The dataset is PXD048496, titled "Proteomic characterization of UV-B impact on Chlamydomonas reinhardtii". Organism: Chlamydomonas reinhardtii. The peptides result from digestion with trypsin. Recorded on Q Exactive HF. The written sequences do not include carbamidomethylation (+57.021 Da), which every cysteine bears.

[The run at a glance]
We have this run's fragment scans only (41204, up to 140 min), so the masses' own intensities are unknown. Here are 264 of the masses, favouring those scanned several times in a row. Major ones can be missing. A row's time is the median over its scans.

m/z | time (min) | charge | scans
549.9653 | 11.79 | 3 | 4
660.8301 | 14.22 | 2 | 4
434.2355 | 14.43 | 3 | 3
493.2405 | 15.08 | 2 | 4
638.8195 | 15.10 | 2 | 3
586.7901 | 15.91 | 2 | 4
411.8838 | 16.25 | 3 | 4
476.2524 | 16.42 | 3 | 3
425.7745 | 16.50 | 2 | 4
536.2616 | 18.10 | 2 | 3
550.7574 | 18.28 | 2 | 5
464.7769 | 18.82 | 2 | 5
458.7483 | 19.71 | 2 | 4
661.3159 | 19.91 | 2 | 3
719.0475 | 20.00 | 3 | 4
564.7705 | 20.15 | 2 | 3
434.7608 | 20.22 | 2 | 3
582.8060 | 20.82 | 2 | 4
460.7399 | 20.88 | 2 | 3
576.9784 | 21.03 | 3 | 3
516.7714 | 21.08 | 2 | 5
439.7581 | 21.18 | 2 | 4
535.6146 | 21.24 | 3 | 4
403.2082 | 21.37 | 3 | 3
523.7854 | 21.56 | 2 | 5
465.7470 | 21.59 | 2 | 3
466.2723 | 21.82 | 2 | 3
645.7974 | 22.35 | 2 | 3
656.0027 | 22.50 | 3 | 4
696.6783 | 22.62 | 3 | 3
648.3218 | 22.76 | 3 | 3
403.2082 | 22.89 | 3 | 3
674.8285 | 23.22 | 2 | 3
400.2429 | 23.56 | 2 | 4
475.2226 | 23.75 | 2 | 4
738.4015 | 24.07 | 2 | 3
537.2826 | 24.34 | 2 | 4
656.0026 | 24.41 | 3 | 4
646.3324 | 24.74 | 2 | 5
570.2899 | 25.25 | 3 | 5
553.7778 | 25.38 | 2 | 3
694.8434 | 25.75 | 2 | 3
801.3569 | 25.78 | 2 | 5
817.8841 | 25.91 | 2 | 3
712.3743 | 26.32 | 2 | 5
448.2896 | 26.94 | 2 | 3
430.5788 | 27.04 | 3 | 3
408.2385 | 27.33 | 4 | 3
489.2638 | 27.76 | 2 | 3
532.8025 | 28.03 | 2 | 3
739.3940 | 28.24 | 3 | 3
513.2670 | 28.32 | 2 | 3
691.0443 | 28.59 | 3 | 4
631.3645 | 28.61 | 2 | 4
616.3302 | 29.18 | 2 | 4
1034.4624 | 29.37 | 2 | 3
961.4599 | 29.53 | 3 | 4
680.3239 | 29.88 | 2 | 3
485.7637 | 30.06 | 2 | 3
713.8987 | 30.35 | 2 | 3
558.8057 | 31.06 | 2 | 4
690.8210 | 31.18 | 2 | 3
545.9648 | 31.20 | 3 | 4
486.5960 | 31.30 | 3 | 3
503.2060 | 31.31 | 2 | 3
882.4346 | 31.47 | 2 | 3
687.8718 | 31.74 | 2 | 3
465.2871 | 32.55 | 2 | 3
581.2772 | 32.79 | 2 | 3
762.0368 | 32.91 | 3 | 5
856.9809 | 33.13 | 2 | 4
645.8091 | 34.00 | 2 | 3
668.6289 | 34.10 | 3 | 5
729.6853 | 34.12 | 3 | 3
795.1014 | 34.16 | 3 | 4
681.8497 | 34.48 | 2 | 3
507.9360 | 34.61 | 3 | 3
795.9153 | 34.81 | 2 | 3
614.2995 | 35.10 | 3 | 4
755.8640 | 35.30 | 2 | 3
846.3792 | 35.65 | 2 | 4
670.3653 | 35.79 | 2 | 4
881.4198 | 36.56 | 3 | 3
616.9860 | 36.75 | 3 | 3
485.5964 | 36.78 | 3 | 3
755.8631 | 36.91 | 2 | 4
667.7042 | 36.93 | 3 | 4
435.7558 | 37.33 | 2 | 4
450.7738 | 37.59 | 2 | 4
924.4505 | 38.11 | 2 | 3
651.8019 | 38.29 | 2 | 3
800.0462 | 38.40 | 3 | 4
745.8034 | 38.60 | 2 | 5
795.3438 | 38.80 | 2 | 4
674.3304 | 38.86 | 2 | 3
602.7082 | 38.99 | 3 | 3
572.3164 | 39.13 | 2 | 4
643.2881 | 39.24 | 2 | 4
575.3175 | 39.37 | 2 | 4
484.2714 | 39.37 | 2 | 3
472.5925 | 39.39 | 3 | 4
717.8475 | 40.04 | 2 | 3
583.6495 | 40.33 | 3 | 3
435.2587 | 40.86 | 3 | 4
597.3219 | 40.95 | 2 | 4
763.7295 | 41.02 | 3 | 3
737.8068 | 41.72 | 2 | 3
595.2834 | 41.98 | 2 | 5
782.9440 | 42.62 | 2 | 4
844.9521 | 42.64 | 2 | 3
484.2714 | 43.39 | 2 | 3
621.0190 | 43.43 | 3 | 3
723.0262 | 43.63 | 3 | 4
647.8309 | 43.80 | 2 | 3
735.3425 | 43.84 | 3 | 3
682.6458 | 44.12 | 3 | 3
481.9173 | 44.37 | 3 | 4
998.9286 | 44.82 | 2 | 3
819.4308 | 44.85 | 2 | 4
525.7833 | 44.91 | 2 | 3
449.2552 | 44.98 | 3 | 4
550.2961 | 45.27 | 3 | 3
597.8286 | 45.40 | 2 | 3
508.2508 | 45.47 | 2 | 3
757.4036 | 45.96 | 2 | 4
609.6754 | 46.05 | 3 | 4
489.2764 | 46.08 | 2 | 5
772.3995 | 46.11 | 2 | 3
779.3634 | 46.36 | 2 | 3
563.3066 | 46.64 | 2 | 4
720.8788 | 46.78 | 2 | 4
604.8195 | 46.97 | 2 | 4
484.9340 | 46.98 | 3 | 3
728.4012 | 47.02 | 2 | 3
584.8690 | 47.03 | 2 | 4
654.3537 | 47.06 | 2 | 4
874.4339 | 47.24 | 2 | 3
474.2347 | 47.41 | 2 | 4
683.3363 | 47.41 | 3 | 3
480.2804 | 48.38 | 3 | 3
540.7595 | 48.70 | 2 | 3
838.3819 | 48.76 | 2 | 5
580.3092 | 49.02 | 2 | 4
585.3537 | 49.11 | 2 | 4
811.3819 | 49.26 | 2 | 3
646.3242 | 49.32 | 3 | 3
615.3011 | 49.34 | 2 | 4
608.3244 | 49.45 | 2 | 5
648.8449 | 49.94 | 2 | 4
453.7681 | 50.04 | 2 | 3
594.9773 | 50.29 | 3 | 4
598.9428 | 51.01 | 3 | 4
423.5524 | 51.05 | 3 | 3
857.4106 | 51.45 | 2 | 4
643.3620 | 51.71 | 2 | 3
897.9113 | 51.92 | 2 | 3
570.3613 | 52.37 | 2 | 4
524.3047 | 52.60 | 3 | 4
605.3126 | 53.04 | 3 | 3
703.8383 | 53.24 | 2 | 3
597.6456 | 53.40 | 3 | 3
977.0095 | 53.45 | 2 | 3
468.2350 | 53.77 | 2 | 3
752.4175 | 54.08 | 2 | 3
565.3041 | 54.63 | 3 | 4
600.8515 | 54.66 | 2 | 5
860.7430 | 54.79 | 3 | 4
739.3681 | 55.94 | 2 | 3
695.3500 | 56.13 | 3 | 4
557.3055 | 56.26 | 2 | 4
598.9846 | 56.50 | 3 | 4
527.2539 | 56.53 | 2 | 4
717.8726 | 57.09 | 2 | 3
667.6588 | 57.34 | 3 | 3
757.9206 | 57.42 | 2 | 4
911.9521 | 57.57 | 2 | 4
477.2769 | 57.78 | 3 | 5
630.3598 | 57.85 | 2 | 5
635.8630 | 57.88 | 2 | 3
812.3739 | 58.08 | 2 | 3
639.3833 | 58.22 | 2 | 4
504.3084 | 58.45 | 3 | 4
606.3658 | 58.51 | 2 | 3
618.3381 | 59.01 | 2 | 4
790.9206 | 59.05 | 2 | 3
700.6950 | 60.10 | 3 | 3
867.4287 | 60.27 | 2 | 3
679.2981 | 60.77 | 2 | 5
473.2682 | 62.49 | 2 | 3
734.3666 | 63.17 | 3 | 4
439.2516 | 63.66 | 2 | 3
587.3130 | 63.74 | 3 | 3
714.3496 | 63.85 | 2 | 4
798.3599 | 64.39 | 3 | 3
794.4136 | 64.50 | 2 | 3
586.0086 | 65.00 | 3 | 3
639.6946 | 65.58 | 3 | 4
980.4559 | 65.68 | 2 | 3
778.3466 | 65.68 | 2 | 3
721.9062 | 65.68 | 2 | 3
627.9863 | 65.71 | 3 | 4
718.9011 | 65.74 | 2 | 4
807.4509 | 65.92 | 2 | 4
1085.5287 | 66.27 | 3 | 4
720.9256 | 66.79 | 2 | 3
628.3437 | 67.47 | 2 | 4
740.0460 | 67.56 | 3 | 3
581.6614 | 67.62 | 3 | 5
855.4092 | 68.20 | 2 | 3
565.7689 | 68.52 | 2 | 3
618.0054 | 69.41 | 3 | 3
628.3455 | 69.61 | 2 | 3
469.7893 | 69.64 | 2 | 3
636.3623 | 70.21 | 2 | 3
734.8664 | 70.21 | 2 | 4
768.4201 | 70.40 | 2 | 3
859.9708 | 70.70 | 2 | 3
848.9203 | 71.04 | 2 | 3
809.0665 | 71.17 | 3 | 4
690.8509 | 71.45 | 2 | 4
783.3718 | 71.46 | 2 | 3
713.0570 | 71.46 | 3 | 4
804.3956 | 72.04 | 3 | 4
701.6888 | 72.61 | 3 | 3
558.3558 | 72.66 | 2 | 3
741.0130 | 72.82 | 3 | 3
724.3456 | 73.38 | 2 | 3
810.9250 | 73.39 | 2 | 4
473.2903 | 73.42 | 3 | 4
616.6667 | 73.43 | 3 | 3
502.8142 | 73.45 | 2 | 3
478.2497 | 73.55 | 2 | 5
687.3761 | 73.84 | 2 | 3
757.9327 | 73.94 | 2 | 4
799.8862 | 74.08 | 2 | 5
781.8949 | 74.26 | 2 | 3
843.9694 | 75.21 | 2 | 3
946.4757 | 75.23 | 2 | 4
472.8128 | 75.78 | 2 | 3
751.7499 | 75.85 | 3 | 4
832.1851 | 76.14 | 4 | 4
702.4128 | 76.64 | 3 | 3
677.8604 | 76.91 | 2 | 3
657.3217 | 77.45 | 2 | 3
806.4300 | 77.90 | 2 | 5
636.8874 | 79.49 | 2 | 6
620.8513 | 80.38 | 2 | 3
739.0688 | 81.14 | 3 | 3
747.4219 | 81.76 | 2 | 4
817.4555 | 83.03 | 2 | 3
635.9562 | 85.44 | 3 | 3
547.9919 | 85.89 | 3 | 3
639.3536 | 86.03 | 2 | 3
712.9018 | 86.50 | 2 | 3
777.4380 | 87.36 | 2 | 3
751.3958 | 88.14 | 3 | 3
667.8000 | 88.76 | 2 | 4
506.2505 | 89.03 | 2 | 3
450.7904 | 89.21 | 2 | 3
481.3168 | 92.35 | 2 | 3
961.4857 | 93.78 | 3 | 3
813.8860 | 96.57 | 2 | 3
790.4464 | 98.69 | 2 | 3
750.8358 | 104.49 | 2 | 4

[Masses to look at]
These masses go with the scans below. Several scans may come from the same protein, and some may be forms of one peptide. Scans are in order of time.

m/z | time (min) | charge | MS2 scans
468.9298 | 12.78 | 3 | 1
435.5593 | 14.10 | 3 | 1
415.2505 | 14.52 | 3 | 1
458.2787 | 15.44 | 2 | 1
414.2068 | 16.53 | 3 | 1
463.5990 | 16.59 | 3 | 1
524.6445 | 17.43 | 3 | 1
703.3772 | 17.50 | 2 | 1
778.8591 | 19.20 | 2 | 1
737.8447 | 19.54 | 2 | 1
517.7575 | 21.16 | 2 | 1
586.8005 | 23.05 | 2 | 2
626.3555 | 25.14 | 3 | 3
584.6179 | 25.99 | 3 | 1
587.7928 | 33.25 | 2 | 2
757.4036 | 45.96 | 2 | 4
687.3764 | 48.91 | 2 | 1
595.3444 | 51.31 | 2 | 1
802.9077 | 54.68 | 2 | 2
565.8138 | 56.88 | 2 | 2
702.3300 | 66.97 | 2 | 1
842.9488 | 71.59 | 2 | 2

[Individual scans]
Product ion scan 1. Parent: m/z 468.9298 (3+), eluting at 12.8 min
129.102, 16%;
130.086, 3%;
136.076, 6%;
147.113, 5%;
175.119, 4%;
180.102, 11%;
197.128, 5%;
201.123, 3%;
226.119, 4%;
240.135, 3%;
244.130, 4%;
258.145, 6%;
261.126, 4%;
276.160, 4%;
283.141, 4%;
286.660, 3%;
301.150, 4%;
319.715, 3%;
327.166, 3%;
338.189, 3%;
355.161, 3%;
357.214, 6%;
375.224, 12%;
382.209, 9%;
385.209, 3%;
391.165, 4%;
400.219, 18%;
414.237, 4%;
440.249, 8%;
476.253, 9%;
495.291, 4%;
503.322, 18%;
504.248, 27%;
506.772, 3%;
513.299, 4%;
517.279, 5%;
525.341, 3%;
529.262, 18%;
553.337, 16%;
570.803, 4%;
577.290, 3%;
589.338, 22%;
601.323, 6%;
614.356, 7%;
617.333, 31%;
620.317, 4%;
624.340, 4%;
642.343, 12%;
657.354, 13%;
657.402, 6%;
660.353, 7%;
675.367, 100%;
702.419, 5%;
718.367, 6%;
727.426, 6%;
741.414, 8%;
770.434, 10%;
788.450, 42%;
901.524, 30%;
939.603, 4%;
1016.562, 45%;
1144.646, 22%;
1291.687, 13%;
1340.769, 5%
ID: LM(+15.99)KDILGDKVEK [99%]
Source protein: Histidine kinase/HSP90-like ATPase domain-containing protein (CHLRE_09g386750v5, A8J1U1)
Assigned peaks:
147.113,y1
276.160,y2
375.224,y3
503.322,y4
675.367,y6
338.189,y6(2+)
788.450,y7
901.524,y8
1016.562,y9
1144.646,y10
1291.687,y11
261.126,b2
504.248,b4
617.333,b5
129.102,y1-18
130.086,y1-17
258.145,y2-18
357.214,y3-18
601.323,y5-17
657.354,y6-18
770.434,y7-18
197.128,b2-64
440.249,b4-64
553.337,b5-64
506.772,b9-18(2+)
476.253,a4
589.338,a5
244.130,int KD
301.150,int GDK
391.165,int M(+15.99)KD
400.219,int GDKV
414.237,int LGDK

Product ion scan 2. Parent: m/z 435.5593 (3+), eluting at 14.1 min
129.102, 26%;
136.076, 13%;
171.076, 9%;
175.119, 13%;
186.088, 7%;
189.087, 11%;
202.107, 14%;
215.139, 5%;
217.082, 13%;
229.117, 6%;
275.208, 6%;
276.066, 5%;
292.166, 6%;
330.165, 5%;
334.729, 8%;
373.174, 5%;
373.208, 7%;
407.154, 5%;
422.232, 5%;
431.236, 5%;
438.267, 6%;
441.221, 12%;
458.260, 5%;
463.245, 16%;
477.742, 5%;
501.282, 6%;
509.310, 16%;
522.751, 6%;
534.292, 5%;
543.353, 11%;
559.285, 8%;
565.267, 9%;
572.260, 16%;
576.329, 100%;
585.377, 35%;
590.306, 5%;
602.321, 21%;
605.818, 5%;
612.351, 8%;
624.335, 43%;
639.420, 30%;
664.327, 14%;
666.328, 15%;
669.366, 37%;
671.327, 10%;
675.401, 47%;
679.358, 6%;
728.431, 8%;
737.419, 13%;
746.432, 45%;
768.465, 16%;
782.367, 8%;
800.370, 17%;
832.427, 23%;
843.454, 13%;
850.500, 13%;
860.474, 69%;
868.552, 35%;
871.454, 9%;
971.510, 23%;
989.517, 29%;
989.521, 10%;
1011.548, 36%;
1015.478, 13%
ID: TDVENAVLCKR [99%]
Source protein: Transmembrane 9 superfamily member (CHLRE_16g675958v5, A0A2K3CTZ8)
Assigned peaks:
175.119,y1
463.245,y3
576.329,y4
675.401,y5
746.432,y6
860.474,y7
989.521,y8
602.321,y10(2+)
217.082,b2
843.454,y7-17
422.232,y7-17(2+)
971.510,y8-18
189.087,a2
501.282,int VLCK

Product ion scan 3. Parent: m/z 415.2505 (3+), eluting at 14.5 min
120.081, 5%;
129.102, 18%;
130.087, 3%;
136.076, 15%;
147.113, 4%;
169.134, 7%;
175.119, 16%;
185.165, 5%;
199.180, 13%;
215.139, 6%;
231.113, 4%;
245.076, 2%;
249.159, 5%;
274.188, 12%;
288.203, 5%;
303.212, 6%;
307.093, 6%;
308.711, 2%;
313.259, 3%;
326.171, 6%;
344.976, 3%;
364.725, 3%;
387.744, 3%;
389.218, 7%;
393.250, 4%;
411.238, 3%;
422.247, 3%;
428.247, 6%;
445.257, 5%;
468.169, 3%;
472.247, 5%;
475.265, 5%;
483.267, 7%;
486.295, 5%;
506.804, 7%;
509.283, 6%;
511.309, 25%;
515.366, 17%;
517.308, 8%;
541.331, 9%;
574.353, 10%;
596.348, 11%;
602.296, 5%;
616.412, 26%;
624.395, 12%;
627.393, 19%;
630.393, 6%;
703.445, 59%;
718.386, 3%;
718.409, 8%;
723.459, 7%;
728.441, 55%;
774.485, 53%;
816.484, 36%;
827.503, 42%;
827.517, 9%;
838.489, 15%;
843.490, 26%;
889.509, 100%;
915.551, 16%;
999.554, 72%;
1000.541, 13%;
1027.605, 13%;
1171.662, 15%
ID: ILQDASTVIKR [99%]
Source protein: Vacuolar protein sorting-associated protein 35 (CHLRE_01g029650v5, A0A2K3E6N4)
Assigned peaks:
175.119,y1
303.212,y2
515.366,y4
616.412,y5
308.711,y5(2+)
703.445,y6
774.485,y7
387.744,y7(2+)
889.509,y8
445.257,y8(2+)
509.283,y9(2+)
999.554,y9-18
1000.541,y9-17
199.180,a2

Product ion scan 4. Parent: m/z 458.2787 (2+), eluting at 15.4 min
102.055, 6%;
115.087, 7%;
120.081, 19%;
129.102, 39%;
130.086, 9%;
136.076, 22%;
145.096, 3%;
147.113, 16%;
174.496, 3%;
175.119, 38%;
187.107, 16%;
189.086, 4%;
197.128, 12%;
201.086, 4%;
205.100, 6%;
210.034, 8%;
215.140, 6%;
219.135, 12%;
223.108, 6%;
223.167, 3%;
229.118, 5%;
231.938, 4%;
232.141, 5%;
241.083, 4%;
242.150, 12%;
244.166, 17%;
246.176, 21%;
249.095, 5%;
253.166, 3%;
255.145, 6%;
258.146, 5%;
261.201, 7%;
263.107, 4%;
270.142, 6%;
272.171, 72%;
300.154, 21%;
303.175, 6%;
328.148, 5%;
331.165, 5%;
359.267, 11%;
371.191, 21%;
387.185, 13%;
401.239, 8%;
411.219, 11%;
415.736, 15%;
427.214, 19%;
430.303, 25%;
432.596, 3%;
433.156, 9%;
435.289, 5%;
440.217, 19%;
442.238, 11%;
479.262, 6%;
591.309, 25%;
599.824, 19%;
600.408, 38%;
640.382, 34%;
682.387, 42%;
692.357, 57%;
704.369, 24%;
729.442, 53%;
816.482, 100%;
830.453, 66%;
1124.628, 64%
ID: VSEAVAIVK [99%]
Source protein: Phosphate acetyltransferase (CHLRE_09g396650v5, A8IZZ9)
Assigned peaks:
147.113,y1
359.267,y3
430.303,y4
600.408,y6
729.442,y7
816.482,y8
187.107,b2
387.185,b4
129.102,y1-18
130.086,y1-17
242.150,int AVA
300.154,int EAV
371.191,int EAVA
102.055,imm E

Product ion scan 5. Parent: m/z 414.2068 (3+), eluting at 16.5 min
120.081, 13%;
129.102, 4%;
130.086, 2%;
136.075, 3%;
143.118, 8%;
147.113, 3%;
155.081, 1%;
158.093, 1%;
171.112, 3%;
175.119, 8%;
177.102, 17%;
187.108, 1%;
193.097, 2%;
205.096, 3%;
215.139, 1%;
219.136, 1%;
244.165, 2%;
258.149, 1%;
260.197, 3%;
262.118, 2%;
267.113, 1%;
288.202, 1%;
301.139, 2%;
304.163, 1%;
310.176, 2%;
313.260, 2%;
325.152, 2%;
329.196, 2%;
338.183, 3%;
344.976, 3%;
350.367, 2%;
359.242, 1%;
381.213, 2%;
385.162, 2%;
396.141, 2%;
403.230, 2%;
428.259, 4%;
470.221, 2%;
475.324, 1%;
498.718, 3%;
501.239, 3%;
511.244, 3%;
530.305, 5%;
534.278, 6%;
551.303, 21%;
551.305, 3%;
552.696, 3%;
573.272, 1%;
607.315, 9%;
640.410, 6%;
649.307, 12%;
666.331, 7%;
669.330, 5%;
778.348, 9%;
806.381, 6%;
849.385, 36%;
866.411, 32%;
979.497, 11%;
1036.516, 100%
ID: GFGIAEDGRYR [99%]
Source protein: Pyruvate dehydrogenase E1 component subunit alpha (CHLRE_02g099850v5, A0A2K3E272)
Assigned peaks:
175.119,y1
338.183,y2
551.305,y4
666.331,y5
866.411,y7
979.497,y8
1036.516,y9
205.096,b2
262.118,b3
158.093,y1-17
534.278,y4-17
649.307,y5-17
325.152,y5-17(2+)
778.348,y6-17
849.385,y7-17
177.102,a2
143.118,int GI-28
171.112,int GI
120.081,imm F
136.075,imm Y

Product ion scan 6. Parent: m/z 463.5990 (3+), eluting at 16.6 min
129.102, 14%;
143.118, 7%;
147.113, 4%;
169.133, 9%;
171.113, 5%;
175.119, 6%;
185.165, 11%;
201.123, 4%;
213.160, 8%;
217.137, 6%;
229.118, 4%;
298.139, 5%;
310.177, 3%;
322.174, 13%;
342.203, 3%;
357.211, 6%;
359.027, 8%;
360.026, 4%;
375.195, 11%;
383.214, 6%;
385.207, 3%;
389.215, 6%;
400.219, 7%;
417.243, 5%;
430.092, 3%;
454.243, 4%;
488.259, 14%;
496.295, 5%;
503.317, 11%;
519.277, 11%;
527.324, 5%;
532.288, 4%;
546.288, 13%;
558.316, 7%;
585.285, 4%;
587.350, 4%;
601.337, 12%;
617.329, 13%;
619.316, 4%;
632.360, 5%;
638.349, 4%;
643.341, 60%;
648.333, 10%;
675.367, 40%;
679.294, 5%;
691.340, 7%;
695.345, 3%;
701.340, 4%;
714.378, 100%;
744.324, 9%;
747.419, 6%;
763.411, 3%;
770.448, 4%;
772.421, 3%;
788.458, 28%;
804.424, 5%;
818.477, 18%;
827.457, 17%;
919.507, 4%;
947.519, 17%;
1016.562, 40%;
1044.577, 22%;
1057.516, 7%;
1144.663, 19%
Relative to scan 1, the neutral mass is about 15.99 Da lighter. Shared peaks include that scan's y1, y4, y6, y7, y9 and y10. Shifted by that mass: scan 1's b4 to 488.259, b5 to 601.337.
ID: LMKDILGDKVEK [99%]
Source protein: Histidine kinase/HSP90-like ATPase domain-containing protein (CHLRE_09g386750v5, A8J1U1)
Assigned peaks:
147.113,y1
503.317,y4
675.367,y6
788.458,y7
1016.562,y9
1144.663,y10
638.349,y11(2+)
488.259,b4
601.337,b5
129.102,y1-18
357.211,y3-18
770.448,y7-18
217.137,a2
342.203,int DIL
400.219,int GDKV

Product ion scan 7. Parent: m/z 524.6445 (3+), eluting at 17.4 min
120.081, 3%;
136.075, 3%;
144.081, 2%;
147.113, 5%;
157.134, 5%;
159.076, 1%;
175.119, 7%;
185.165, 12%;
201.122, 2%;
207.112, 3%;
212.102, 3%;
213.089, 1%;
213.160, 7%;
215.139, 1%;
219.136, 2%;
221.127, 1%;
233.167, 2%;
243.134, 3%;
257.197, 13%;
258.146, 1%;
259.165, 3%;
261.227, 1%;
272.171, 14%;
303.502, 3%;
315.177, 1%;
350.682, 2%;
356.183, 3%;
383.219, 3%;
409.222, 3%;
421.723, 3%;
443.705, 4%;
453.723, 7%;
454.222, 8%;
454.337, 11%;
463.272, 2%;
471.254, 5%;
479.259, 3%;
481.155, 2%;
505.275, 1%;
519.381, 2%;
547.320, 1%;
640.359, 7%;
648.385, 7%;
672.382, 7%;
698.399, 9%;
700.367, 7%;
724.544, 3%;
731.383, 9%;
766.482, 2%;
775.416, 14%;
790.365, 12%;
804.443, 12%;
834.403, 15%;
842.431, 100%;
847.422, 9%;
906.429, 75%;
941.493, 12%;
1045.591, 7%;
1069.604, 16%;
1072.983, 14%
ID: none found

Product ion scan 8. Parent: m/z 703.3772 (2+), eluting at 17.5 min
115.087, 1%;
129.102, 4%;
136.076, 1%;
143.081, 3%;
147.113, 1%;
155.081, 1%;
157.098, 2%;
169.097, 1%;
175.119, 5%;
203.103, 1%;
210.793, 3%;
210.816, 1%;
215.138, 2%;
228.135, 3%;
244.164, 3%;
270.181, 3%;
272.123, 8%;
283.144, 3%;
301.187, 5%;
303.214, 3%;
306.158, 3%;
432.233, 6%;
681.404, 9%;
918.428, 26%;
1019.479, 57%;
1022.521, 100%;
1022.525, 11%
ID: GVLNPEDQGVLHK [90%]
Source protein: DNA-directed RNA polymerase subunit beta N-terminal section (rpoB1, Q8HTL6)
Assigned peaks:
147.113,y1
681.404,y6
1022.525,y9
157.098,b2
270.181,b3
129.102,a2

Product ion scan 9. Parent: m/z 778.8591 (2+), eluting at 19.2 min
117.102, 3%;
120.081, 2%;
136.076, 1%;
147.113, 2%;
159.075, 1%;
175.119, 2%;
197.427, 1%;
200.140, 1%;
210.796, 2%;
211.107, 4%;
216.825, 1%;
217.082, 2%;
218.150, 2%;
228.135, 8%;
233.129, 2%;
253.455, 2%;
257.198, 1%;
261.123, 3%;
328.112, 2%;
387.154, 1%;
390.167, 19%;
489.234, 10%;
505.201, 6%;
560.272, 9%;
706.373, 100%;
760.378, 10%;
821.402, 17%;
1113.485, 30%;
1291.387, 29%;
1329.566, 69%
ID: VQSEEYDPYEVAK [90%]
Source protein: Eukaryotic translation initiation factor 3 subunit B (CHLRE_03g190100v5, A8IRV6)
Assigned peaks:
147.113,y1
218.150,y2
706.373,y6
821.402,y7
1329.566,y11
228.135,b2
211.107,b2-17
200.140,a2
217.082,int SE
233.129,int PY-28
261.123,int PY
390.167,int PYE
489.234,int PYEV
560.272,int PYEVA
136.076,imm Y

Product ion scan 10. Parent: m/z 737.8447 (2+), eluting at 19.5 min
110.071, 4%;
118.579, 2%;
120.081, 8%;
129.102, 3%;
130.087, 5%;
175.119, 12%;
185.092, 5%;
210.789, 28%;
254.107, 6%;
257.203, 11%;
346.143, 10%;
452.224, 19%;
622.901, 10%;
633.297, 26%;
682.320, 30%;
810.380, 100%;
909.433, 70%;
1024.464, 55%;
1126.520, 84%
ID: TTFTDVQETYNR [99%]
Source protein: Intraflagellar transport protein 57 (IFT57, Q2XQY7)
Assigned peaks:
175.119,y1
452.224,y3
682.320,y5
810.380,y6
909.433,y7
1024.464,y8
185.092,b2-18
120.081,imm F

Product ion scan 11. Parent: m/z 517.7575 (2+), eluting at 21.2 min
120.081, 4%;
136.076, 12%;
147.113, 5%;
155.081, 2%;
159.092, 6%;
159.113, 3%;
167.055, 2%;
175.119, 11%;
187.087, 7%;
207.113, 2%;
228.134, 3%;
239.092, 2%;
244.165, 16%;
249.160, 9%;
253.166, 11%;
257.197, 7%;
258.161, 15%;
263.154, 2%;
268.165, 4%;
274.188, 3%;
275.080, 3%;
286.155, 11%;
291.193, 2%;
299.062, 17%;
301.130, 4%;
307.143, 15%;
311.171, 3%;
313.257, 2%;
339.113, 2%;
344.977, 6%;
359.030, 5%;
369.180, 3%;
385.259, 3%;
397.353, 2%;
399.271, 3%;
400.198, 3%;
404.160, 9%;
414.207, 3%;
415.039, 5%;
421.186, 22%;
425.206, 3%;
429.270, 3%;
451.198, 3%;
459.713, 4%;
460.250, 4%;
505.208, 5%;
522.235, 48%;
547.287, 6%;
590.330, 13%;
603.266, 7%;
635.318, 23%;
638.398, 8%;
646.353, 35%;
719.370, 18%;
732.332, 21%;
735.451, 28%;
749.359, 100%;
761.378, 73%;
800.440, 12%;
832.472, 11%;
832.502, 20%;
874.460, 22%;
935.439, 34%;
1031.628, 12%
ID: VWNLTNCK [99%]
Source protein: Small ribosomal subunit protein RACK1 (GBLP, P25387)
Assigned peaks:
147.113,y1
307.143,y2
421.186,y3
522.235,y4
635.318,y5
749.359,y6
935.439,y7
286.155,b2
400.198,b3
404.160,y3-17
505.208,y4-17
732.332,y6-17
459.713,y7-17(2+)
258.161,a2
228.134,int NL
275.080,int NC
301.130,int WN
159.092,imm W

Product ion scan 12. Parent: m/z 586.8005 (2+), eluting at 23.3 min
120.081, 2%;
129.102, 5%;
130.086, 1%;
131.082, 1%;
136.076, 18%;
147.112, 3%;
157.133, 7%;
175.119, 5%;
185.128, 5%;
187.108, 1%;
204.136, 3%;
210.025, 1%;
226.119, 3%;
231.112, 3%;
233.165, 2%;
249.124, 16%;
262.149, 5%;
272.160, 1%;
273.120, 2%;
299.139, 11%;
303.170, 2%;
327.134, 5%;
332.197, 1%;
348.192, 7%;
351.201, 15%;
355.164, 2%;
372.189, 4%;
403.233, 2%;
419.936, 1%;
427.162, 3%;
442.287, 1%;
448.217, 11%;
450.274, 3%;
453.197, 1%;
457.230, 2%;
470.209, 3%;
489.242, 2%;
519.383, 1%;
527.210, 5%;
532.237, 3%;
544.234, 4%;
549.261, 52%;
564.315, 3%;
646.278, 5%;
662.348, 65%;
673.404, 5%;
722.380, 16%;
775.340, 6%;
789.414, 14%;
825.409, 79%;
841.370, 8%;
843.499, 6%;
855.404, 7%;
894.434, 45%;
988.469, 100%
ID: AIYYITGESR [99%]
Source protein: Histidine kinase/HSP90-like ATPase domain-containing protein (CHLRE_09g386750v5, A8J1U1)
Assigned peaks:
175.119,y1
262.149,y2
448.217,y4
549.261,y5
662.348,y6
825.409,y7
988.469,y8
185.128,b2
348.192,b3
532.237,y5-17
157.133,a2
272.160,int ITG
299.139,int YY-28
327.134,int YY
136.076,imm Y

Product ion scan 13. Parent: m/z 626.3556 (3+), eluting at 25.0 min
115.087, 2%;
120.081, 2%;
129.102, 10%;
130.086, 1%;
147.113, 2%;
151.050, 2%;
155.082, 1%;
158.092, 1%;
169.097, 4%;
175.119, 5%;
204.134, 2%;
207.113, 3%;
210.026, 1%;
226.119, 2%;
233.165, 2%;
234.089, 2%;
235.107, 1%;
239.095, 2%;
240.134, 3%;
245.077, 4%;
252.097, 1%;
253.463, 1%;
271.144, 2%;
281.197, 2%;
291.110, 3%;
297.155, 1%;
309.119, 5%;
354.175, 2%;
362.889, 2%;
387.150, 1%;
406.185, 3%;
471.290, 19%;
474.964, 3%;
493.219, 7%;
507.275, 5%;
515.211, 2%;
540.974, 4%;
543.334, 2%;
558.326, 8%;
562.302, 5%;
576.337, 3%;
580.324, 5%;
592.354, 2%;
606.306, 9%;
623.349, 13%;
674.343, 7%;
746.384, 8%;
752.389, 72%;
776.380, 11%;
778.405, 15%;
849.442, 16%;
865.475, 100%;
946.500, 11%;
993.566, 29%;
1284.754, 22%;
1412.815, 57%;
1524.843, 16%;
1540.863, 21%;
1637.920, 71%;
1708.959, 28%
ID: APAPQGAPLRLPQGPPPGR [90%]
Source protein: Uncharacterized protein (CHLRE_13g603850v5, A0A2K3D1B5)
Assigned peaks:
175.119,y1
580.324,y6
1284.754,y12
1412.815,y14
1540.863,y15
1637.920,y16
1708.959,y17
169.097,b2
240.134,b3
158.092,y1-17
576.337,b12-18(2+)
226.119,int GAP
297.155,int APQ
354.175,int APQG

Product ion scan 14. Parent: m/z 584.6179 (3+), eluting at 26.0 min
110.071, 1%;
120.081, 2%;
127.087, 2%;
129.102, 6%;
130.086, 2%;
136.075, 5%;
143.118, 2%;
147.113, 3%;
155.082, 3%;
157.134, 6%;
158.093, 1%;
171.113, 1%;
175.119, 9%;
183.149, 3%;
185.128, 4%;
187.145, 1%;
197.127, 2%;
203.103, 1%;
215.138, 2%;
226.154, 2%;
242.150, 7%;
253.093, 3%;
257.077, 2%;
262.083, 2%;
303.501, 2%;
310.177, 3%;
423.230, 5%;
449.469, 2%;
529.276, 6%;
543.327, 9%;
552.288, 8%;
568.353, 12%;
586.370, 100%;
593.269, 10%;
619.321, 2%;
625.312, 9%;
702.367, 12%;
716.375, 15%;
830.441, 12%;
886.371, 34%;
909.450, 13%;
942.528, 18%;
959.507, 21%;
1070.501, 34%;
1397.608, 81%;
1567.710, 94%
ID: ALGLPDDCREYTSVR [90%]
Source protein: GTP cyclohydrolase II (CHLRE_09g393900v5, A0A2K3DDB1)
Assigned peaks:
175.119,y1
1070.501,y8
593.269,y9(2+)
1397.608,y11
1567.710,y13
185.128,b2
242.150,b3
158.093,y1-17
157.134,a2
143.118,int LG-28
171.113,int LG
136.075,imm Y

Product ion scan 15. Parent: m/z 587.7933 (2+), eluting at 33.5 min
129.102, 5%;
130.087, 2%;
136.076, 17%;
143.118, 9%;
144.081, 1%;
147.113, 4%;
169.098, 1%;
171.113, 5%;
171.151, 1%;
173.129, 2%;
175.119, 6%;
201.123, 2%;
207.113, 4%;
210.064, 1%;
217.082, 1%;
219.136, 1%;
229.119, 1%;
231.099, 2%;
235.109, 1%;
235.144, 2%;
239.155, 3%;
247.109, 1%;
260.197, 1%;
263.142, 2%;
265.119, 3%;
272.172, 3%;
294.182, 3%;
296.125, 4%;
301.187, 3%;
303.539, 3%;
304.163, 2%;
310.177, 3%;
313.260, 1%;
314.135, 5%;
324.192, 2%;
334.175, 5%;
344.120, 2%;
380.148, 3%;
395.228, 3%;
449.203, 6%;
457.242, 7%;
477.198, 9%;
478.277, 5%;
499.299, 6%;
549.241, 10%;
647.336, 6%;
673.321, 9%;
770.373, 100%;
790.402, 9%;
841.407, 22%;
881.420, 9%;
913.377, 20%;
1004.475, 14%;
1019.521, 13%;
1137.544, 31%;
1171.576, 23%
ID: AVYAPSEYFK [99%]
Source protein: Uncharacterized protein (CHLRE_03g157700v5, A8J7H8)
Assigned peaks:
147.113,y1
294.182,y2
457.242,y3
673.321,y5
770.373,y6
841.407,y7
1004.475,y8
171.113,b2
334.175,b3
129.102,y1-18
130.087,y1-17
143.118,a2
169.098,int AP
207.113,int YA-28
217.082,int SE
235.109,int YA
296.125,int PSE-18
314.135,int PSE
380.148,int SEY
477.198,int PSEY
136.076,imm Y

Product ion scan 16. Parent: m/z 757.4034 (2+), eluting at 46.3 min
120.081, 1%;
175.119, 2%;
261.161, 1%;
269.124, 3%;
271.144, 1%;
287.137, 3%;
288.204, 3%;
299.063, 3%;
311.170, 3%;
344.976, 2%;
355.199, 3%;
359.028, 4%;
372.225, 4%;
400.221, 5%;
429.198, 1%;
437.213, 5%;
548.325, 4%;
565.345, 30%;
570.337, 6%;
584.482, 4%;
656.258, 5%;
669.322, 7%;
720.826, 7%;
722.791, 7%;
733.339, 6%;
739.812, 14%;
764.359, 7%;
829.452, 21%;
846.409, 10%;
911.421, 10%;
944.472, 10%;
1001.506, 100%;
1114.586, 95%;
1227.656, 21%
ID: GASALLGDYTPPPVR [99%]
Source protein: MI domain-containing protein (CHLRE_12g529950v5, A0A2K3D4R1)
Assigned peaks:
175.119,y1
565.345,y5
829.452,y7
944.472,y8
1001.506,y9
1114.586,y10
1227.656,y11
287.137,b4
400.221,b5
548.325,y5-17
269.124,b4-18
372.225,a5

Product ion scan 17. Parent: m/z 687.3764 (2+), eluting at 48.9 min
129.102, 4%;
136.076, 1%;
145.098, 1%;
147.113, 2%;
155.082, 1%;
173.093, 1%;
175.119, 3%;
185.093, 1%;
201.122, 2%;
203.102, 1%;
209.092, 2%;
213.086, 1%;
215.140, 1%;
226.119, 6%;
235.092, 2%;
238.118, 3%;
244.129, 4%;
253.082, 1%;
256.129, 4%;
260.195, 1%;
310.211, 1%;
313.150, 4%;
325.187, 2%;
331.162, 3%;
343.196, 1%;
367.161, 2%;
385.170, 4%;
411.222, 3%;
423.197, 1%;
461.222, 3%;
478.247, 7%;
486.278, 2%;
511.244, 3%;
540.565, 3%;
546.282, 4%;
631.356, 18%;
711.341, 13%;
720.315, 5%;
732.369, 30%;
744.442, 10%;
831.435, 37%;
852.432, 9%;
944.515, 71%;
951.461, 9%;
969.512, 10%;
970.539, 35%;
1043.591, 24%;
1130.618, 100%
ID: DKSVLVWELER [99%]
Source protein: Small ribosomal subunit protein RACK1 (GBLP, P25387)
Assigned peaks:
175.119,y1
546.282,y4
732.369,y5
831.435,y6
944.515,y7
1043.591,y8
1130.618,y9
244.129,b2
331.162,b3
226.119,b2-18
313.150,b3-18

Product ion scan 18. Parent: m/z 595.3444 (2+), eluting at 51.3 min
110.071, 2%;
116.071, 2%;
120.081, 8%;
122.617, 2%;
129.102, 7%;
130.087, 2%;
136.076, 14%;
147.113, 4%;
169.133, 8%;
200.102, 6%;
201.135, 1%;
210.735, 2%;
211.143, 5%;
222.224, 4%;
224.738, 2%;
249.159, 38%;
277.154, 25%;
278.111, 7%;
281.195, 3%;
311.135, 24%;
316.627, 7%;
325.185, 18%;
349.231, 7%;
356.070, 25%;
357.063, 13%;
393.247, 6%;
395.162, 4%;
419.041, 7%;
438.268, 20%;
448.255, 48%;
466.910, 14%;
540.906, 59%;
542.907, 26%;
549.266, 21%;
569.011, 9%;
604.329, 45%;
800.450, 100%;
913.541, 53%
ID: LYIPVQLTDK [90%]
Source protein: DNA-directed RNA polymerase subunit beta N-terminal section (rpoB1, Q8HTL6)
Assigned peaks:
147.113,y1
604.329,y5
800.450,y7
913.541,y8
277.154,b2
129.102,y1-18
130.087,y1-17
249.159,a2
211.143,int IP
325.185,int PVQ
438.268,int IPVQ
136.076,imm Y

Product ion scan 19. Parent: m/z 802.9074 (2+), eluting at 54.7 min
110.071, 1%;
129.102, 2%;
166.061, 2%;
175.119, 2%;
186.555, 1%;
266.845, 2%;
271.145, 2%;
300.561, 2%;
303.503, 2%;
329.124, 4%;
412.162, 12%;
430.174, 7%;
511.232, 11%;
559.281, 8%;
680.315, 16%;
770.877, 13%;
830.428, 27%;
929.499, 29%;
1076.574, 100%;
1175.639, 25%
ID: (+27.99)-HYTVFVASIPESAR [90%]
Source protein: Nudix hydrolase domain-containing protein (CHLRE_12g551800v5, A0A2K3D649)
Assigned peaks:
175.119,y1
559.281,y5
830.428,y8
929.499,y9
1076.574,y10
1175.639,y11
166.061,b1
329.124,b2
430.174,b3
412.162,b3-18
511.232,b4-18
110.071,imm H

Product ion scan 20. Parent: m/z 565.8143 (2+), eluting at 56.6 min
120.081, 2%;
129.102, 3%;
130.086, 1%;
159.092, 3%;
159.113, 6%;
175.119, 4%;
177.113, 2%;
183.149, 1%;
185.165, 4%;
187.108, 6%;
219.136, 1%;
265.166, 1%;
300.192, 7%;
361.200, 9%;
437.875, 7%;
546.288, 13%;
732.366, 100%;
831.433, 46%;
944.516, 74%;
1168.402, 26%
Against scan 17, this peptide measures about 243.12 Da lighter. The peaks in common include scan 17's y1, y4, y5, y6 and y7.
ID: SVLVWELER [99%]
Source protein: Small ribosomal subunit protein RACK1 (GBLP, P25387)
Assigned peaks:
175.119,y1
546.288,y4
732.366,y5
831.433,y6
944.516,y7
187.108,b2
300.192,b3
159.113,a2
159.092,imm W

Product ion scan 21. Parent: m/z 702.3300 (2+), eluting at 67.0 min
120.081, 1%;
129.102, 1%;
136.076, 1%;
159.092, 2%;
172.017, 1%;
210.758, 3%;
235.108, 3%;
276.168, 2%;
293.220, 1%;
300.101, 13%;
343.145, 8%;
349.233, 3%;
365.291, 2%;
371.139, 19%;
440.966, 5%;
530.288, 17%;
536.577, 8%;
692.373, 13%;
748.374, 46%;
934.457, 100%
ID: (-17.03)-QGMAVWGGPNFTR [90%]
Source protein: Eukaryotic translation initiation factor 3 subunit B (CHLRE_03g190100v5, A8IRV6)
Assigned peaks:
276.168,y2
748.374,y7
934.457,y8
300.101,b3
371.139,b4
343.145,a4
120.081,imm F
159.092,imm W

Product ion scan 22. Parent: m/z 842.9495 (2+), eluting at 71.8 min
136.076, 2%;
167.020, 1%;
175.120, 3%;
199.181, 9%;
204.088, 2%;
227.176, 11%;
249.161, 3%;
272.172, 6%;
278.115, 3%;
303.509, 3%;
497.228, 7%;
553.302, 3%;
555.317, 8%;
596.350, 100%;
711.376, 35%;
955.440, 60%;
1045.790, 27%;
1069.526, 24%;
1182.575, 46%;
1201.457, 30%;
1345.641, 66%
ID: ILLYNLDEDPLNPR [99%]
Source protein: DNA-directed RNA polymerase subunit beta N-terminal section (rpoB1, Q8HTL6)
Assigned peaks:
175.120,y1
272.172,y2
596.350,y5
711.376,y6
955.440,y8
1182.575,y10
1345.641,y11
227.176,b2
199.181,a2
278.115,int YN
136.076,imm Y

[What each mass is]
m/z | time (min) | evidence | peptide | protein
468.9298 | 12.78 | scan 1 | LM(+15.99)KDILGDKVEK | Histidine kinase/HSP90-like ATPase domain-containing protein (A8J1U1)
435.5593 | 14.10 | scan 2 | TDVENAVLCKR | Transmembrane 9 superfamily member (A0A2K3CTZ8)
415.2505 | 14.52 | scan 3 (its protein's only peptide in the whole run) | ILQDASTVIKR | Vacuolar protein sorting-associated protein 35 (A0A2K3E6N4) (rests on one peptide)
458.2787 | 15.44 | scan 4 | VSEAVAIVK | Phosphate acetyltransferase (A8IZZ9)
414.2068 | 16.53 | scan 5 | GFGIAEDGRYR | Pyruvate dehydrogenase E1 component subunit alpha (A0A2K3E272)
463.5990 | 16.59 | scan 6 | LMKDILGDKVEK | Histidine kinase/HSP90-like ATPase domain-containing protein (A8J1U1)
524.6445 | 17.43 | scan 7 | unknown | -
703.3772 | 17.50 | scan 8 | GVLNPEDQGVLHK | rpoB1
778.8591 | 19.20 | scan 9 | VQSEEYDPYEVAK | Eukaryotic translation initiation factor 3 subunit B (A8IRV6)
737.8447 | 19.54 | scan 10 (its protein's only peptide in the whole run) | TTFTDVQETYNR | IFT57 (rests on one peptide)
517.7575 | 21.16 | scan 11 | VWNLTNCK | GBLP
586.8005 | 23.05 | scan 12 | AIYYITGESR | Histidine kinase/HSP90-like ATPase domain-containing protein (A8J1U1)
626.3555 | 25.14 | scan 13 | APAPQGAPLRLPQGPPPGR | Uncharacterized protein (A0A2K3D1B5)
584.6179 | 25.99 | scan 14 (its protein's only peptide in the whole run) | ALGLPDDCREYTSVR | GTP cyclohydrolase II (A0A2K3DDB1) (rests on one peptide)
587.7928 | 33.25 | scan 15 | AVYAPSEYFK | Uncharacterized protein (A8J7H8)
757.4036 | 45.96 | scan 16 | GASALLGDYTPPPVR | MI domain-containing protein (A0A2K3D4R1)
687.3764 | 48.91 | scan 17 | DKSVLVWELER | GBLP
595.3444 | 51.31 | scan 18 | LYIPVQLTDK | rpoB1
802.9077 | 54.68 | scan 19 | (+27.99)-HYTVFVASIPESAR | Nudix hydrolase domain-containing protein (A0A2K3D649)
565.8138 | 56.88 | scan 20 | SVLVWELER | GBLP
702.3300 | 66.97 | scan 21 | (-17.03)-QGMAVWGGPNFTR | Eukaryotic translation initiation factor 3 subunit B (A8IRV6)
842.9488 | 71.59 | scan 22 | ILLYNLDEDPLNPR | rpoB1

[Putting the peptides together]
- Scans 1, 6 and 12: 2 peptides of Histidine kinase/HSP90-like ATPase domain-containing protein (CHLRE_09g386750v5, A8J1U1). These scans cover residues 463-472 and 547-558 of its 705 residues.
- Scans 8, 18 and 22: 3 peptides of DNA-directed RNA polymerase subunit beta N-terminal section (rpoB1, Q8HTL6). These scans cover residues 72-84, 192-201 and 326-339 of its 822 residues.
- Scans 9 and 21: 2 peptides of Eukaryotic translation initiation factor 3 subunit B (CHLRE_03g190100v5, A8IRV6). These scans cover residues 2-14 and 241-253 of its 718 residues.
- Scans 11, 17 and 20: 3 peptides of Small ribosomal subunit protein RACK1 (GBLP, P25387). These scans cover residues 38-48 and 178-185 of its 318 residues.